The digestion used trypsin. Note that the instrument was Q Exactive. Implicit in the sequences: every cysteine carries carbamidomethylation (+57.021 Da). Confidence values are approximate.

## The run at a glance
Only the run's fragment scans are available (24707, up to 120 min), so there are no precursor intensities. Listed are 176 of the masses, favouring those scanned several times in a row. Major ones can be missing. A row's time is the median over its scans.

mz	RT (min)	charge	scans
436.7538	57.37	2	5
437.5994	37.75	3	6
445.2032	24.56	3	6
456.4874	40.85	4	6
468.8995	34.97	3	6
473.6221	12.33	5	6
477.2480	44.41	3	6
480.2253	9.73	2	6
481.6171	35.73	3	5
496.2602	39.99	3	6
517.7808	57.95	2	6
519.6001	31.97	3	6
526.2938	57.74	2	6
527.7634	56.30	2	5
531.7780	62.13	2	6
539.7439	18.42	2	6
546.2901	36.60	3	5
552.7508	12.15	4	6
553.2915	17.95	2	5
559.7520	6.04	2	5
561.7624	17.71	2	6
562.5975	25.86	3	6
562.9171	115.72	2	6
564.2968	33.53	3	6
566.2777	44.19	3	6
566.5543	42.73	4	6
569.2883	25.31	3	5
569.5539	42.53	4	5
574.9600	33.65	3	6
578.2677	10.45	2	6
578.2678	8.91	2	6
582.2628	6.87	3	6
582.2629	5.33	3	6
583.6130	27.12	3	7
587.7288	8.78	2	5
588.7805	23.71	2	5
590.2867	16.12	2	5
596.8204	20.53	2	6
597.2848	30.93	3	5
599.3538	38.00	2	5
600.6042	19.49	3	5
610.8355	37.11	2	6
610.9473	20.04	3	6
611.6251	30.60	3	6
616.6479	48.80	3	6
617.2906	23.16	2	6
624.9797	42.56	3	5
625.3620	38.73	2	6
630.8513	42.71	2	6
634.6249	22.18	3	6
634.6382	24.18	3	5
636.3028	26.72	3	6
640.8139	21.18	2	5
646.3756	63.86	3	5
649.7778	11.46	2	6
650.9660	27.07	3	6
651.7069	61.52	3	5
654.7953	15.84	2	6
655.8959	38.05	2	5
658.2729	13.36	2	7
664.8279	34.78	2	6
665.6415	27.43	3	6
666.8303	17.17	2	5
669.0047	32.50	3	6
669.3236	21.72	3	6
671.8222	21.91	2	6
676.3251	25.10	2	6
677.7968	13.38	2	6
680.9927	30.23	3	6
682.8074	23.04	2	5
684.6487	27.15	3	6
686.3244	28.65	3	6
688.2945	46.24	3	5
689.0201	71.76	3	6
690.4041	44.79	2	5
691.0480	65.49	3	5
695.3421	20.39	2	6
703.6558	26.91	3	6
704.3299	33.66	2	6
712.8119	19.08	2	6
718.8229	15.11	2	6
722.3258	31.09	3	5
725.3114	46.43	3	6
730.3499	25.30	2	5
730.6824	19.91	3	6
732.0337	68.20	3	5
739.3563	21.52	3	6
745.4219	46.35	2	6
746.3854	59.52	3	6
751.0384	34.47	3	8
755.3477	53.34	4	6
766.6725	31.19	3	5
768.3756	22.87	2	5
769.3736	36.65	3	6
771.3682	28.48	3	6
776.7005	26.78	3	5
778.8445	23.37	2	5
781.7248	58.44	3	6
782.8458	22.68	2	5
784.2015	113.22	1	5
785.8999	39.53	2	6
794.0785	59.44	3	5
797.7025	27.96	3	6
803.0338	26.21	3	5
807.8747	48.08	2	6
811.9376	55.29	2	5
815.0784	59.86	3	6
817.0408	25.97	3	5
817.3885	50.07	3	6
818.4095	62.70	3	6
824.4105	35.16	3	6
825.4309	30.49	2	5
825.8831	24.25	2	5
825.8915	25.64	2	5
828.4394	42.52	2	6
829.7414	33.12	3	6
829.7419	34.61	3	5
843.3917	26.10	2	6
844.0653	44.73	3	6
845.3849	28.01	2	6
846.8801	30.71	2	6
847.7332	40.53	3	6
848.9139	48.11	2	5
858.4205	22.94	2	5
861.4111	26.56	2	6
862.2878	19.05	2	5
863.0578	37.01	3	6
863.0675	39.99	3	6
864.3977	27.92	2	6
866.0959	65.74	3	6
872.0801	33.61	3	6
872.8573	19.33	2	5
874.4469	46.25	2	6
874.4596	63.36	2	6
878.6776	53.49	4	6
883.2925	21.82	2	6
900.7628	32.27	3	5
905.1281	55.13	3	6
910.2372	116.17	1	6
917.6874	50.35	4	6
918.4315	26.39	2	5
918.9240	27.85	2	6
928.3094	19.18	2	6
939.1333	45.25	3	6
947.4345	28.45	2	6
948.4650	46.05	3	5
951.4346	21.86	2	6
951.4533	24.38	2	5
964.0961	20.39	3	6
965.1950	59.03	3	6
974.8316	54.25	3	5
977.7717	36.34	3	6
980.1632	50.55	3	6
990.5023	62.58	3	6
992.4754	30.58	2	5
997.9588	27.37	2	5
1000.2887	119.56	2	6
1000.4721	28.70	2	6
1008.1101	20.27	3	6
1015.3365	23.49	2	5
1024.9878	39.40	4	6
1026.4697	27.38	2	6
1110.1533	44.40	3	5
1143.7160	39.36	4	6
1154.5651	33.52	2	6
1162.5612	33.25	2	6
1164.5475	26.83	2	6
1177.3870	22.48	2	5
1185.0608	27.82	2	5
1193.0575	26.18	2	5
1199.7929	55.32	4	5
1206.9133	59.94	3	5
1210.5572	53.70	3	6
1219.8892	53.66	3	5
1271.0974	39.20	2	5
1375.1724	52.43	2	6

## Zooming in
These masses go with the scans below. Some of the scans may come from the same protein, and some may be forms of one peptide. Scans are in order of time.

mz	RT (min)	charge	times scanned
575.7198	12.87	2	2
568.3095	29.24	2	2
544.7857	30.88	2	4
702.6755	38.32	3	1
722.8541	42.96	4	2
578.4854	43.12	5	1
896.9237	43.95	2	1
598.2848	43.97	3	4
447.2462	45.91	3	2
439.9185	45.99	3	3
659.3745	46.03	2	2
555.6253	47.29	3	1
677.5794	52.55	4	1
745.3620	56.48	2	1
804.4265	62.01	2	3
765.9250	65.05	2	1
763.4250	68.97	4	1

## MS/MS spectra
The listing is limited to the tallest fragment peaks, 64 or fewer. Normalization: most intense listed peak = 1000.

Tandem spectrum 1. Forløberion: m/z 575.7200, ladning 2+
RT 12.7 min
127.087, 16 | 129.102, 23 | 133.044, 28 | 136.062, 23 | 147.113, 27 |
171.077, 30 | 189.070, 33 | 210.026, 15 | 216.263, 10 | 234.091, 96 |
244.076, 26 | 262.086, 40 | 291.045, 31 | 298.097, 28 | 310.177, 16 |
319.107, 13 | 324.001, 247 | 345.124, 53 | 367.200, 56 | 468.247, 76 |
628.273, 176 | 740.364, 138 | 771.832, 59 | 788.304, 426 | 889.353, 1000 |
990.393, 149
Fragment matches: 147.113 [y1 +K] | 310.177 [y2 +Y] | 367.200 [y3 +G] | 468.247 [y4 +T] | 628.273 [y5 +C] | 788.304 [y6 +C] | 889.353 [y7 +T] | 990.393 [y8 +T] | 262.086 [b2 +CT] | 129.102 [y1-H2O] | 244.076 [b2-H2O] | 345.124 [b3-H2O] | 133.044 [a1] | 234.091 [a2] | 319.107 [int CTG]
Candidates, best first:
  CTTCCTGYK 0.99

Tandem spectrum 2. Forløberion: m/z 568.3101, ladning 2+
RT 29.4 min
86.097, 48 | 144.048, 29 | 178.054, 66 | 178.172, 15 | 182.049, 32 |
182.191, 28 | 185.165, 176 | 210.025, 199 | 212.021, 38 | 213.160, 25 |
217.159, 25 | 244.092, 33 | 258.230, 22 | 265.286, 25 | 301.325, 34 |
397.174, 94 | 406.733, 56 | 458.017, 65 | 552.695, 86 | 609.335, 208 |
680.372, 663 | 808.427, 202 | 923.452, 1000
Fragment matches: 609.335 [y5] | 680.372 [y6 +A] | 808.427 [y7 +Q] | 923.452 [y8 +D] | 213.160 [b2 +LV] | 185.165 [a2] | 244.092 [int DQ] | 86.097 [imm. L/I]
Candidates, best first:
  LVDQAYTAVR 0.90

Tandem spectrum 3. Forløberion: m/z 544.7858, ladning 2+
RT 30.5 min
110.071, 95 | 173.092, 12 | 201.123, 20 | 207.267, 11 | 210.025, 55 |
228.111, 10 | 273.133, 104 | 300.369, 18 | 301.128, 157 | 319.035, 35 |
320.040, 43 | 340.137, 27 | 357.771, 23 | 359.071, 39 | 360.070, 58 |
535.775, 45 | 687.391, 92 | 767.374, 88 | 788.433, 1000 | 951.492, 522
Fragment matches: 687.391 [y5] | 788.433 [y6 +T] | 951.492 [y7 +Y] | 301.128 [b2 +HY] | 273.133 [a2] | 535.775 [precursor-H2O++] | 110.071 [imm. H]
Candidates, best first:
  HYTQVVWR 0.90

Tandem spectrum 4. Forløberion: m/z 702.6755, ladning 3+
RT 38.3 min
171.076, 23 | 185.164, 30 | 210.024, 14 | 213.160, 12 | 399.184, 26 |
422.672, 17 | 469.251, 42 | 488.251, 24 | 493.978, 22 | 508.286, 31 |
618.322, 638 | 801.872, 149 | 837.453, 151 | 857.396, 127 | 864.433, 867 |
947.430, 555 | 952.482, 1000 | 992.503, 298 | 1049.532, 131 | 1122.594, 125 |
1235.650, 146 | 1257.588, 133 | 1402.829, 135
Fragment matches: 508.286 [y4] | 864.433 [y7 +PCV] | 992.503 [y8 +Q] | 801.872 [y13++] | 947.430 [y15++ +YQ] | 213.160 [b2 +VI] | 857.396 [y14-NH3++] | 185.164 [a2]
Candidates, best first:
  VIYQTEDHQQPCVSFVR 0.90

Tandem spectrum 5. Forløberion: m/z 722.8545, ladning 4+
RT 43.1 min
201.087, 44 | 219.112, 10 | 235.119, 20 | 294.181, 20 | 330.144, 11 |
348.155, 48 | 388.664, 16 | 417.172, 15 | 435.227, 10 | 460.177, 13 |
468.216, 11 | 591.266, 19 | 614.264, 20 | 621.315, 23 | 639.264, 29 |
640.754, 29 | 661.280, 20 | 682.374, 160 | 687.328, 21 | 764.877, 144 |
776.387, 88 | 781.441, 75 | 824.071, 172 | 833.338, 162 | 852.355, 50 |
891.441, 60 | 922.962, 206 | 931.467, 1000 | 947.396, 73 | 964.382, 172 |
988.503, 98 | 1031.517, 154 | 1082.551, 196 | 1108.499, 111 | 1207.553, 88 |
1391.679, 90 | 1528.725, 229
Fragment matches: 294.181 [y2 +FK] | 682.374 [y6] | 781.441 [y7 +V] | 1391.679 [y13] | 764.877 [y14++ +H] | 931.467 [y17++ +PHV] | 621.315 [y17+++] | 1031.517 [y19++ +SL] | 824.071 [y23+++] | 201.087 [b2 +AE] | 348.155 [b3 +F] | 922.962 [y17-NH3++] | 330.144 [b3-H2O] | 219.112 [int FA] | 235.119 [int PH] | 417.172 [int SNTN]
Candidates, best first:
  AEFAGSYTSLPHVHGSNTNHVTSVTFK 0.90

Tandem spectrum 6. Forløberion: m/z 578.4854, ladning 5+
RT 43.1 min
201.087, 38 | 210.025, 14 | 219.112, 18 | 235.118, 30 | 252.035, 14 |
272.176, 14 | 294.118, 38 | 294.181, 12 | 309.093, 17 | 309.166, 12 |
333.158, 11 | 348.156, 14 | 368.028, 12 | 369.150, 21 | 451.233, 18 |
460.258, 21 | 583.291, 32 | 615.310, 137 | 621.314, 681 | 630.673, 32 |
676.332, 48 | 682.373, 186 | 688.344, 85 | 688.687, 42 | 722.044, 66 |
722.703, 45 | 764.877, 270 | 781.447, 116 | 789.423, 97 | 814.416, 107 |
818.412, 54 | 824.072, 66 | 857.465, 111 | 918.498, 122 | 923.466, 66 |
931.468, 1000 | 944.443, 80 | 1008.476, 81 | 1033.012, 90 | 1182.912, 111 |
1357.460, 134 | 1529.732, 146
Same neutral mass as scan 5, in a different charge state and at about the same time. The peaks in common include scan 5's b3, y2, y6, y7, y14++, y17++, y17+++ and y23+++.
Fragment matches: 294.181 [y2 +FK] | 682.373 [y6] | 781.447 [y7 +V] | 918.498 [y8 +H] | 764.877 [y14++] | 814.416 [y15++ +V] | 931.468 [y17++ +PH] | 621.314 [y17+++] | 824.072 [y23+++] | 201.087 [b2 +AE] | 348.156 [b3 +F] | 615.310 [y11-H2O++] | 219.112 [int FA] | 235.118 [int PH]
Candidates, best first:
  AEFAGSYTSLPHVHGSNTNHVTSVTFK 0.90

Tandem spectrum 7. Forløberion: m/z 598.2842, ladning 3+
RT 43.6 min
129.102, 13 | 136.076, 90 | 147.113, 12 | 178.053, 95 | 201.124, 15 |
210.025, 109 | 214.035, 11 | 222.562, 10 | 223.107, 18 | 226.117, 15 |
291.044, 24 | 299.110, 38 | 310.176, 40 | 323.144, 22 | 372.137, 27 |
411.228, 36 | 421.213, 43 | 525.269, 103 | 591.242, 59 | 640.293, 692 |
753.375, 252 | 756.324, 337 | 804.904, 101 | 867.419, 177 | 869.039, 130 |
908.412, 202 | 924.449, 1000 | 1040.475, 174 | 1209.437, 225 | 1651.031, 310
Fragment matches: 147.113 [y1 +K] | 310.176 [y2 +Y] | 411.228 [y3 +T] | 525.269 [y4 +N] | 640.293 [y5 +D] | 753.375 [y6 +I] | 867.419 [y7 +N] | 924.449 [y8 +G] | 756.324 [b6] | 1040.475 [b9 +LGN] | 129.102 [y1-H2O] | 591.242 [b5-H2O] | 908.412 [b8-H2O] | 223.107 [a2] | 136.076 [imm. Y]
Candidates, best first:
  YSDKDFLGNIDNTYK 0.99

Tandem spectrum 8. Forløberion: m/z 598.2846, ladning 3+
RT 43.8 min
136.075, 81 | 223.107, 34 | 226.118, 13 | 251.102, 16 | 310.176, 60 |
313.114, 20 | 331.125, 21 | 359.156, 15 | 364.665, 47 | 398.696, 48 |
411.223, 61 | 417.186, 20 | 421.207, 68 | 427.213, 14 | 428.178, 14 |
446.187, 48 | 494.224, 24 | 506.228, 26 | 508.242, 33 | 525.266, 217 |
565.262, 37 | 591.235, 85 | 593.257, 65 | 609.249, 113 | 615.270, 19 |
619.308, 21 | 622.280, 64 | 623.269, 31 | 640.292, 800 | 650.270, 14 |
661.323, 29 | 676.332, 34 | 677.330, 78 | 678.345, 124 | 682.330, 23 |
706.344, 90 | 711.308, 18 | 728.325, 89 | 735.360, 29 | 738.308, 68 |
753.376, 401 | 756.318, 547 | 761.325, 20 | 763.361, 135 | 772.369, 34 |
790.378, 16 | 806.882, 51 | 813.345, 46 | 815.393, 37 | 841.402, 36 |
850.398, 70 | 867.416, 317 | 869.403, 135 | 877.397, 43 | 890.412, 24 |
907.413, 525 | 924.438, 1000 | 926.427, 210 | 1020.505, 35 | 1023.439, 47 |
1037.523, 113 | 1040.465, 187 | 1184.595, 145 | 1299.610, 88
Same precursor as scan 7 and at about the same time. The peaks in common include scan 7's b9, y2, y3, y4, y5, y6, y7 and y8.
Fragment matches: 310.176 [y2 +YK] | 411.223 [y3 +T] | 525.266 [y4 +N] | 640.292 [y5 +D] | 753.376 [y6 +I] | 867.416 [y7 +N] | 924.438 [y8 +G] | 1037.523 [y9 +L] | 1184.595 [y10 +F] | 1299.610 [y11 +D] | 815.393 [y14++ +SDK] | 251.102 [b2 +YS] | 494.224 [b4 +DK] | 609.249 [b5 +D] | 756.318 [b6 +F] | 869.403 [b7 +L] | 926.427 [b8 +G] | 1040.465 [b9 +N] | 508.242 [y4-NH3] | 622.280 [y5-H2O] | 623.269 [y5-NH3] | 735.360 [y6-H2O] | 850.398 [y7-NH3] | 907.413 [y8-NH3] | 1020.505 [y9-NH3] | 763.361 [y13-NH3++] | 806.882 [y14-NH3++] | 591.235 [b5-H2O] | 738.308 [b6-H2O] | 1023.439 [b9-NH3] | 223.107 [a2] | 728.325 [a6] | 841.402 [a7] | 313.114 [int DNT-H2O] | 331.125 [int DNT] | 359.156 [int DKD] | 446.187 [int SDKD] | 136.075 [imm. Y]
Candidates, best first:
  YSDKDFLGNIDNTYK 0.99

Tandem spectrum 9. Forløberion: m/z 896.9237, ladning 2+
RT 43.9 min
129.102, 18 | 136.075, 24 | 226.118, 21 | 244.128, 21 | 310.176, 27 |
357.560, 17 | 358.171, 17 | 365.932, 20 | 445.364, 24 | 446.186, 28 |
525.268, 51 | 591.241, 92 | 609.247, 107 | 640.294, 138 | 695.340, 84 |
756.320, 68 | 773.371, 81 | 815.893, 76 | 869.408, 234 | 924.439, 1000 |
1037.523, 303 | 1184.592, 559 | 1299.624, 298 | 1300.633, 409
The same neutral mass as scan 8, at another charge and at about the same time. Shared peaks include that scan's b7, y2, y4, y5, y8, y9, y10 and y11.
Fragment matches: 310.176 [y2 +YK] | 525.268 [y4 +NT] | 640.294 [y5 +D] | 924.439 [y8 +GNI] | 1037.523 [y9 +L] | 1184.592 [y10 +F] | 1299.624 [y11 +D] | 609.247 [b5] | 756.320 [b6 +F] | 869.408 [b7 +L] | 129.102 [y1-H2O] | 591.241 [b5-H2O] | 244.128 [int DK] | 446.186 [int SDKD] | 136.075 [imm. Y] | 1300.633 [y11 isotope]
Candidates, best first:
  YSDKDFLGNIDNTYK 0.99

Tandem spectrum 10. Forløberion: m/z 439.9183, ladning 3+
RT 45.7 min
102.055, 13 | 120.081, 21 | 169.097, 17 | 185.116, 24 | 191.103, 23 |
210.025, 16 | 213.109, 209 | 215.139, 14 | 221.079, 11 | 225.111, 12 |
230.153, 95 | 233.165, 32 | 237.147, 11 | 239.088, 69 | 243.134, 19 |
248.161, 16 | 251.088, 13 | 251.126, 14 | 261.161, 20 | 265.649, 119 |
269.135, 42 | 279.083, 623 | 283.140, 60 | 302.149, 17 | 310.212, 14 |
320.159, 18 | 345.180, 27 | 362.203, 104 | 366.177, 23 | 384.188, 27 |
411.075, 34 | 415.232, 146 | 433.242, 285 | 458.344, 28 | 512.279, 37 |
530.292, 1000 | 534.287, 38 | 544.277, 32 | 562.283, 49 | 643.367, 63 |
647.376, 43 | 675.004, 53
Fragment matches: 248.161 [y2 +TK] | 362.203 [y3 +N] | 530.292 [y5 +PA] | 265.649 [y5++] | 643.367 [y6 +L] | 261.161 [b2 +IF] | 433.242 [b4 +AT] | 230.153 [y2-H2O] | 345.180 [y3-NH3] | 512.279 [y5-H2O] | 415.232 [b4-H2O] | 233.165 [a2] | 169.097 [int PA] | 215.139 [int TL] | 243.134 [int LE] | 283.140 [int PAN] | 302.149 [int FAT-H2O] | 320.159 [int FAT] | 384.188 [int PANT] | 102.055 [imm. E] | 120.081 [imm. F]
Candidates, best first:
  IFATLELPANTK 0.95

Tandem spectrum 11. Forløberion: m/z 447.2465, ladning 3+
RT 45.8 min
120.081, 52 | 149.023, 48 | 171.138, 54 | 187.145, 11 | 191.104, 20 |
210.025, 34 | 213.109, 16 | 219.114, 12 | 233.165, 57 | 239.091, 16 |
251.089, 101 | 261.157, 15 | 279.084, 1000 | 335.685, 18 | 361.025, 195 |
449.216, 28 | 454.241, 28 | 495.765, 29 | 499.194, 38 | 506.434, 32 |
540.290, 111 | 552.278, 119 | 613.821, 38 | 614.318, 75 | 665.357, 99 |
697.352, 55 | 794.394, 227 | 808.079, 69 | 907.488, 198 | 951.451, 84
Fragment matches: 794.394 [y7] | 454.241 [y8++ +L] | 540.290 [y10++ +AT] | 613.821 [y11++ +F] | 261.157 [b2 +IF] | 697.352 [b6] | 907.488 [b8 +LP] | 495.765 [y9-H2O++] | 233.165 [a2] | 120.081 [imm. F]
Candidates, best first:
  IFATLELPANTK and a sodium ion in place of a proton (+21.982 Da), position not fixed by the fragments 0.90

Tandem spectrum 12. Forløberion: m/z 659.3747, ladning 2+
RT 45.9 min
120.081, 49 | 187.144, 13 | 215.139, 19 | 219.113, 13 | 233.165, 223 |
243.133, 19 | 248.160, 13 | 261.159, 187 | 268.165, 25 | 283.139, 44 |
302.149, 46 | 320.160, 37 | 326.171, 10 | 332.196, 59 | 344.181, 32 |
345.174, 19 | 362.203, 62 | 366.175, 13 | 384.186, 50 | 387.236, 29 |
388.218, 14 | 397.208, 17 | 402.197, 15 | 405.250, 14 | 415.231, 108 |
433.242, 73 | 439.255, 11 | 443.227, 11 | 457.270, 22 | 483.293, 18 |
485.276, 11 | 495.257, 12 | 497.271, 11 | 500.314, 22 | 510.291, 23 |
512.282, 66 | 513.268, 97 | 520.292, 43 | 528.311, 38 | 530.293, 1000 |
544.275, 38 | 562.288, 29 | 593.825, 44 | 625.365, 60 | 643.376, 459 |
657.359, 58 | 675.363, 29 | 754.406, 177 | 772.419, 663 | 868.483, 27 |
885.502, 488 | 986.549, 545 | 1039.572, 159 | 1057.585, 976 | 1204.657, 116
Same neutral mass as scan 10, at another charge and at about the same time. The peaks in common include that scan's b2, b4, y2, y3, y5 and y6.
Fragment matches: 248.160 [y2 +TK] | 362.203 [y3 +N] | 530.293 [y5 +PA] | 643.376 [y6 +L] | 772.419 [y7 +E] | 986.549 [y9 +TL] | 1057.585 [y10 +A] | 1204.657 [y11 +F] | 261.159 [b2 +IF] | 332.196 [b3 +A] | 433.242 [b4 +T] | 675.363 [b6 +LE] | 885.502 [b8 +LP] | 345.174 [y3-NH3] | 512.282 [y5-H2O] | 513.268 [y5-NH3] | 625.365 [y6-H2O] | 754.406 [y7-H2O] | 868.483 [y8-NH3] | 1039.572 [y10-H2O] | 520.292 [y10-H2O++] | 593.825 [y11-H2O++] | 415.231 [b4-H2O] | 657.359 [b6-H2O] | 233.165 [a2] | 405.250 [a4] | 187.144 [int TL-CO] | 215.139 [int TL] | 219.113 [int FA] | 243.133 [int LE] | 283.139 [int PAN] | 302.149 [int FAT-H2O] | 320.160 [int FAT] | 326.171 [int TLE-H2O] | 344.181 [int TLE] | 384.186 [int PANT] | 120.081 [imm. F]
Candidates, best first:
  IFATLELPANTK 0.99

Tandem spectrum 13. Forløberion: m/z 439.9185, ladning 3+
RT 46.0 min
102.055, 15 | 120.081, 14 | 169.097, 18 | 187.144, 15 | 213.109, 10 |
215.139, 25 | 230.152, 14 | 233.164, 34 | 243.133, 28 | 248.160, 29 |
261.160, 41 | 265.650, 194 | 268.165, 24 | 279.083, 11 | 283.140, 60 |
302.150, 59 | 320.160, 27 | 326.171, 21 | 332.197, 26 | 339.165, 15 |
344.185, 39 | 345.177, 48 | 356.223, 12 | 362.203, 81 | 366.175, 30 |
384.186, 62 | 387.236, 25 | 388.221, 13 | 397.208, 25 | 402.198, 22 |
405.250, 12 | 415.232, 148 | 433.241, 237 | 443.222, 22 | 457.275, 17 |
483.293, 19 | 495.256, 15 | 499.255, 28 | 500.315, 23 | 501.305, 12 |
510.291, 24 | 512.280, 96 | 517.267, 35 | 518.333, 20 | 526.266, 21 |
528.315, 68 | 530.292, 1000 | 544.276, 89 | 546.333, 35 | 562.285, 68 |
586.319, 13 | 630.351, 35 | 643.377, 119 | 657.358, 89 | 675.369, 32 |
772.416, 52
The same precursor as scan 10 and at about the same time. Shared peaks include that scan's b2, b4, y2, y3, y5, y5++ and y6.
Fragment matches: 248.160 [y2 +TK] | 362.203 [y3 +N] | 530.292 [y5 +PA] | 265.650 [y5++] | 643.377 [y6 +L] | 772.416 [y7 +E] | 261.160 [b2 +IF] | 332.197 [b3 +A] | 433.241 [b4 +T] | 546.333 [b5 +L] | 675.369 [b6 +E] | 230.152 [y2-H2O] | 345.177 [y3-NH3] | 512.280 [y5-H2O] | 415.232 [b4-H2O] | 528.315 [b5-H2O] | 657.358 [b6-H2O] | 233.164 [a2] | 405.250 [a4] | 518.333 [a5] | 169.097 [int PA] | 187.144 [int TL-CO] | 215.139 [int TL] | 243.133 [int LE] | 283.140 [int PAN] | 302.150 [int FAT-H2O] | 320.160 [int FAT] | 384.186 [int PANT] | 102.055 [imm. E] | 120.081 [imm. F]
Candidates, best first:
  IFATLELPANTK 0.99

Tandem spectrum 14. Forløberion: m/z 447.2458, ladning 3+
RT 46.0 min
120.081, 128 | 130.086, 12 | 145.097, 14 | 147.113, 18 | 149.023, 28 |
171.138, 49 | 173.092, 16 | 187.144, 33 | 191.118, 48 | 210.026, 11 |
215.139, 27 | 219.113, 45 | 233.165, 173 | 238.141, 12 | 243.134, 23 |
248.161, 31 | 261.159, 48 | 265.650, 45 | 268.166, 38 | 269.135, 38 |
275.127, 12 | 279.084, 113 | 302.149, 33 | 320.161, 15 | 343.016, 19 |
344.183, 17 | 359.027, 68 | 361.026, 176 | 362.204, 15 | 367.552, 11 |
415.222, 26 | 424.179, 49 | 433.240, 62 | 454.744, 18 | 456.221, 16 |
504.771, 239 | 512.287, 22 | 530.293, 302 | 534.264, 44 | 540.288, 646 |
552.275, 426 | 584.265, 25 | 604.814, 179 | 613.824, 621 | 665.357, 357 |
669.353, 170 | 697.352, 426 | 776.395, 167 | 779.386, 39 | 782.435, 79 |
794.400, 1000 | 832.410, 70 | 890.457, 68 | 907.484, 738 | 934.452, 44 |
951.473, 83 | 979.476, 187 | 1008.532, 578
Same precursor as scan 11 and at about the same time. Recurring here: scan 11's b2, b6, b8, y7, y10++ and y11++.
Fragment matches: 147.113 [y1 +K] | 248.161 [y2 +T] | 362.204 [y3 +N] | 530.293 [y5 +PA] | 265.650 [y5++] | 794.400 [y7 +E[+21.9819]L] | 1008.532 [y9 +TL] | 504.771 [y9++] | 540.288 [y10++ +A] | 613.824 [y11++ +F] | 261.159 [b2 +IF] | 433.240 [b4 +AT] | 697.352 [b6 +LE[+21.9819]] | 907.484 [b8 +LP] | 130.086 [y1-NH3] | 173.092 [y3-NH3++] | 512.287 [y5-H2O] | 776.395 [y7-H2O] | 890.457 [y8-NH3] | 604.814 [y11-H2O++] | 233.165 [a2] | 669.353 [a6] | 187.144 [int TL-CO] | 191.118 [int FA-CO] | 215.139 [int TL] | 219.113 [int FA] | 302.149 [int FAT-H2O] | 320.161 [int FAT] | 120.081 [imm. F]
Candidates, best first:
  IFATLELPANTK with a sodium ion in place of a proton (+21.982 Da); the site is not settled 0.90

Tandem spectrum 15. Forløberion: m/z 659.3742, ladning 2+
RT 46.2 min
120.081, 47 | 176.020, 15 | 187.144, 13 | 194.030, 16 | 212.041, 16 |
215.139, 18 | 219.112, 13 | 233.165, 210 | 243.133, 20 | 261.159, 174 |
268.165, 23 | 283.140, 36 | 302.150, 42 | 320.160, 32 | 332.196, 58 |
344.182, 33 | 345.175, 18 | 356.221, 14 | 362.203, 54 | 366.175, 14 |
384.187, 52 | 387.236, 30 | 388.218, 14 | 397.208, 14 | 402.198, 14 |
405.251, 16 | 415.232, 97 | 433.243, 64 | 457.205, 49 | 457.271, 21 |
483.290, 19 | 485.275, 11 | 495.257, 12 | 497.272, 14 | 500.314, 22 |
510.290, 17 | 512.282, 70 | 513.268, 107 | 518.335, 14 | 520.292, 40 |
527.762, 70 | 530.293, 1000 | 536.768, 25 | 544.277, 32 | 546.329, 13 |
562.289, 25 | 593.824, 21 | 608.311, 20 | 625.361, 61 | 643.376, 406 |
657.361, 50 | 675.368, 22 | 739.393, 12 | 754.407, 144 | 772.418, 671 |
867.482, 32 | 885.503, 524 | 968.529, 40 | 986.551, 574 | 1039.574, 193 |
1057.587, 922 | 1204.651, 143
Same neutral mass as scan 13, in a different charge state and at about the same time. Shared peaks include that scan's b3, b4, b5, b6, y3, y5, y6 and y7.
Fragment matches: 362.203 [y3 +NTK] | 530.293 [y5 +PA] | 643.376 [y6 +L] | 772.418 [y7 +E] | 986.551 [y9 +TL] | 1057.587 [y10 +A] | 1204.651 [y11 +F] | 261.159 [b2 +IF] | 332.196 [b3 +A] | 433.243 [b4 +T] | 546.329 [b5 +L] | 675.368 [b6 +E] | 885.503 [b8 +LP] | 345.175 [y3-NH3] | 512.282 [y5-H2O] | 513.268 [y5-NH3] | 625.361 [y6-H2O] | 754.407 [y7-H2O] | 1039.574 [y10-H2O] | 520.292 [y10-H2O++] | 593.824 [y11-H2O++] | 415.232 [b4-H2O] | 657.361 [b6-H2O] | 233.165 [a2] | 405.251 [a4] | 518.335 [a5] | 187.144 [int TL-CO] | 215.139 [int TL] | 219.112 [int FA] | 243.133 [int LE] | 283.140 [int PAN] | 302.150 [int FAT-H2O] | 320.160 [int FAT] | 344.182 [int TLE] | 384.187 [int PANT] | 120.081 [imm. F]
Candidates, best first:
  IFATLELPANTK 0.99

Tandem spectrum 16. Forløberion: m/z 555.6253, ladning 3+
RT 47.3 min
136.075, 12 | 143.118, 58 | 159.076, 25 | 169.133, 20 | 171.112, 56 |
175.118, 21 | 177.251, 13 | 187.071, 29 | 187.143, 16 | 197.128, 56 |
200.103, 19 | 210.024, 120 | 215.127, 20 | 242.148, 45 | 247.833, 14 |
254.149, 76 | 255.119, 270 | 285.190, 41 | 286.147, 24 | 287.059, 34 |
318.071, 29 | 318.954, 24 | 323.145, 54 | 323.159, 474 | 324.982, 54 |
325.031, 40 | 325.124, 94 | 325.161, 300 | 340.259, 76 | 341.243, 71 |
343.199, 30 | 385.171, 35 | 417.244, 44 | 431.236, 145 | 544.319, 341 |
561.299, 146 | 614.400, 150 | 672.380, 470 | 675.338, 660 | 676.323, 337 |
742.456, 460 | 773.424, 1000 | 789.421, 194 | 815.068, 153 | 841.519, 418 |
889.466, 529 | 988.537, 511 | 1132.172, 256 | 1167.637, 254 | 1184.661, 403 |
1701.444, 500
Fragment matches: 175.118 [y1 +R] | 431.236 [y3 +QQ] | 544.319 [y4 +I] | 672.380 [y5 +Q] | 773.424 [y6 +T] | 187.071 [b2 +DA] | 286.147 [y2-NH3] | 159.076 [a2] | 343.199 [int TLQ] | 136.075 [imm. Y]
Candidates, best first:
  DASTLQYLTQIQQR 0.90
Another precursor seems to contribute: AVAAGIPVVTINSGIER [z=3] - 171.112 [b2] | 242.148 [b3] | 417.244 [y3] | 561.299 [y5] | 675.338 [y6] | 988.537 [y9] | 1184.661 [y11]

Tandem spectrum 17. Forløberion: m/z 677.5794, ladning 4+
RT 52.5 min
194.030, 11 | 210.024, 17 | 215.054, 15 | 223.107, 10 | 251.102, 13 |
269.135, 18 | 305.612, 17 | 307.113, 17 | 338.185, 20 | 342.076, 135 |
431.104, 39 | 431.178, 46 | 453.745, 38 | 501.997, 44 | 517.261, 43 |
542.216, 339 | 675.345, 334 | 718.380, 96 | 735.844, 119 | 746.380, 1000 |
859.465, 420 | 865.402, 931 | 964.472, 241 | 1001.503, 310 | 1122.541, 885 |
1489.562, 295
Fragment matches: 865.402 [y8] | 964.472 [y9 +V] | 1122.541 [y11 +GT] | 735.844 [y14++ +SNF] | 675.345 [b5] | 746.380 [b6 +A] | 859.465 [b7 +L] | 223.107 [int SY-CO] | 251.102 [int SY]
Candidates, best first:
  ERFLEALQSYSNFGTVGSTDDSKR 0.90

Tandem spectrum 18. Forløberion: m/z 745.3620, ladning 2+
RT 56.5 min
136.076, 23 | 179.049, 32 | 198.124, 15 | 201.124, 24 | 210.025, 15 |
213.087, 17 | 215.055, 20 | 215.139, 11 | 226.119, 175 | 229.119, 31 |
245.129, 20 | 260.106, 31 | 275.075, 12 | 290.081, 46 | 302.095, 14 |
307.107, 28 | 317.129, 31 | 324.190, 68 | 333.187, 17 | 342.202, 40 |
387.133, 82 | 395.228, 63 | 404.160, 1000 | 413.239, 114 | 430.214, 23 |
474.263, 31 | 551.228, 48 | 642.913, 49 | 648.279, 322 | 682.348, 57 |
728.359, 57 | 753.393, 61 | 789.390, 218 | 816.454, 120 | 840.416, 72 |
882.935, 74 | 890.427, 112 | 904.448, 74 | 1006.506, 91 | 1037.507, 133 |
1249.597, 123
Fragment matches: 179.049 [y1 +C] | 307.107 [y2 +Q] | 404.160 [y3 +P] | 551.228 [y4 +F] | 648.279 [y5 +P] | 229.119 [b2 +EV] | 342.202 [b3 +L] | 413.239 [b4 +A] | 290.081 [y2-NH3] | 387.133 [y3-NH3] | 324.190 [b3-H2O] | 395.228 [b4-H2O] | 201.124 [a2] | 198.124 [int PQ-CO] | 226.119 [int PQ] | 245.129 [int PF] | 317.129 [int CGV] | 430.214 [int ICGV]
Candidates, best first:
  EVLAICGVPFPQC 0.99

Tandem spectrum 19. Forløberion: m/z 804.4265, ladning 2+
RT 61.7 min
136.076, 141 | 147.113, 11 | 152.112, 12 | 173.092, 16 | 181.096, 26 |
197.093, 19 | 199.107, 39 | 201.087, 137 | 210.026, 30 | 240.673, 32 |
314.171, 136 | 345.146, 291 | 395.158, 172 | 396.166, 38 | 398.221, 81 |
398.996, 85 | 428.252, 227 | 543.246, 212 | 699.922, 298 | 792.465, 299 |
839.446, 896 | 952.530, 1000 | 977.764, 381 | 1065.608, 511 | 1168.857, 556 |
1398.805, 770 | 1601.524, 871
Fragment matches: 345.146 [y2 +YY] | 543.246 [y4 +PT] | 201.087 [b2 +AE] | 314.171 [b3 +L] | 839.446 [b7] | 952.530 [b8 +I] | 1065.608 [b9 +L] | 173.092 [a2] | 181.096 [int PT-H2O] | 199.107 [int PT] | 398.221 [int FHI] | 136.076 [imm. Y]
Candidates, best first:
  AELIQFHILPTYY 0.99

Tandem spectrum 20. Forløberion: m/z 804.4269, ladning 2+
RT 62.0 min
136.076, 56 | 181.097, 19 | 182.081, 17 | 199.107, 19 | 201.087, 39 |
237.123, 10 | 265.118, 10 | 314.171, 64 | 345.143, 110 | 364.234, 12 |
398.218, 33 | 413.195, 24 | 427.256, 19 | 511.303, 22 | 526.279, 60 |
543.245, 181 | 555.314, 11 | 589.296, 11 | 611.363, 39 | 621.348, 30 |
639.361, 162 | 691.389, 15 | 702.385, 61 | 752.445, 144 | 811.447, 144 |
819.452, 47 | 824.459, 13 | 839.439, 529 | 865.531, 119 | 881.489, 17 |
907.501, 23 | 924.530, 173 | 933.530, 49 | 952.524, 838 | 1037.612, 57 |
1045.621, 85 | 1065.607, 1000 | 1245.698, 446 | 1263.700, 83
The same precursor as scan 19 and at about the same time. Recurring here: that scan's b2, b3, b7, b8, b9, y2 and y4.
Fragment matches: 182.081 [y1 +Y] | 345.143 [y2 +Y] | 543.245 [y4 +PT] | 201.087 [b2 +AE] | 314.171 [b3 +L] | 427.256 [b4 +I] | 555.314 [b5 +Q] | 702.385 [b6 +F] | 839.439 [b7 +H] | 952.524 [b8 +I] | 1065.607 [b9 +L] | 1263.700 [b11 +PT] | 1245.698 [b11-H2O] | 811.447 [a7] | 924.530 [a8] | 1037.612 [a9] | 181.097 [int PT-H2O] | 199.107 [int PT] | 237.123 [int TY-CO] | 265.118 [int TY] | 364.234 [int HIL] | 398.218 [int FHI] | 413.195 [int QFH] | 511.303 [int FHIL] | 526.279 [int IQFH] | 136.076 [imm. Y]
Candidates, best first:
  AELIQFHILPTYY 0.99

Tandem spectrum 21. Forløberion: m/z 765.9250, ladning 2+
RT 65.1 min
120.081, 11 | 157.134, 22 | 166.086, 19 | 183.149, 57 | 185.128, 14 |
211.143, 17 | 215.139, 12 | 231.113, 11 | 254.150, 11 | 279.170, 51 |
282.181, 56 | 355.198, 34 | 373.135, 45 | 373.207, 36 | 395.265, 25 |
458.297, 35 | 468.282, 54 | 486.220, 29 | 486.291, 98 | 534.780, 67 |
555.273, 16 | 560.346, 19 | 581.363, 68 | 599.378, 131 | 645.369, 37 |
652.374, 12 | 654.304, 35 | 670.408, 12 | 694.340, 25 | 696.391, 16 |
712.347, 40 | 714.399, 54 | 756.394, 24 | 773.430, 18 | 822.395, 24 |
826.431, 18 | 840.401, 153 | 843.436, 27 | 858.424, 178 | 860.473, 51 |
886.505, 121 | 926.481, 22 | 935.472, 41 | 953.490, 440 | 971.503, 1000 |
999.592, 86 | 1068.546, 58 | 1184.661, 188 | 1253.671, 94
Fragment matches: 166.086 [y1 +F] | 279.170 [y2 +I] | 560.346 [y5 +PIA] | 215.139 [b2 +IT] | 373.207 [b4 +GT] | 486.291 [b5 +L] | 599.378 [b6 +I] | 714.399 [b7 +D] | 843.436 [b8 +E] | 971.503 [b9 +Q] | 1068.546 [b10 +P] | 254.150 [b3-H2O] | 355.198 [b4-H2O] | 468.282 [b5-H2O] | 581.363 [b6-H2O] | 696.391 [b7-H2O] | 953.490 [b9-H2O] | 458.297 [a5] | 157.134 [int IA-CO] | 183.149 [int PI-CO] | 185.128 [int IA] | 211.143 [int PI] | 282.181 [int PIA] | 373.135 [int DEQ] | 395.265 [int PIAI] | 486.220 [int IDEQ] | 120.081 [imm. F]
Candidates, best first:
  ITGTLIDEQPIAIF 0.99

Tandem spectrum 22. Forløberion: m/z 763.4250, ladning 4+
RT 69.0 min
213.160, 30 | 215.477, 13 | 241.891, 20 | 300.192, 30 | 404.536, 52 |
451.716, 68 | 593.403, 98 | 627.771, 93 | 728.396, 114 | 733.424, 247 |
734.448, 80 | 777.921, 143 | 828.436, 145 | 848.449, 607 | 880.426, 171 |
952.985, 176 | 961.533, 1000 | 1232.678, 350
Fragment matches: 733.424 [y7] | 848.449 [y8 +D] | 961.533 [y9 +I] | 1232.678 [y12 +GTI] | 213.160 [b2 +VL] | 593.403 [b6] | 828.436 [y17-NH3++]
Candidates, best first:
  VLVPIAPELLAFDPNTGAGTIIDSGTVITR 0.60

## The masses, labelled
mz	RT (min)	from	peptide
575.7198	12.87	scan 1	CTTCCTGYK
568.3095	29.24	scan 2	LVDQAYTAVR
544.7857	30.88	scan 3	HYTQVVWR
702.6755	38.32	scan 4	VIYQTEDHQQPCVSFVR
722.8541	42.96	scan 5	AEFAGSYTSLPHVHGSNTNHVTSVTFK
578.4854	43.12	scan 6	AEFAGSYTSLPHVHGSNTNHVTSVTFK
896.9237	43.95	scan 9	YSDKDFLGNIDNTYK
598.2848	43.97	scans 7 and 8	YSDKDFLGNIDNTYK
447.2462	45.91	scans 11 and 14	IFATLELPANTK plus a sodium ion in place of a proton (+21.982 Da), site not determined
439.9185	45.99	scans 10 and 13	IFATLELPANTK
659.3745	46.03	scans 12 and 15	IFATLELPANTK
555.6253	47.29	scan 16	DASTLQYLTQIQQR
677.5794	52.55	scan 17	ERFLEALQSYSNFGTVGSTDDSKR
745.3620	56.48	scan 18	EVLAICGVPFPQC
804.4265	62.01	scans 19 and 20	AELIQFHILPTYY
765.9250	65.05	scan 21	ITGTLIDEQPIAIF
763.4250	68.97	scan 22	VLVPIAPELLAFDPNTGAGTIIDSGTVITR (uncertain)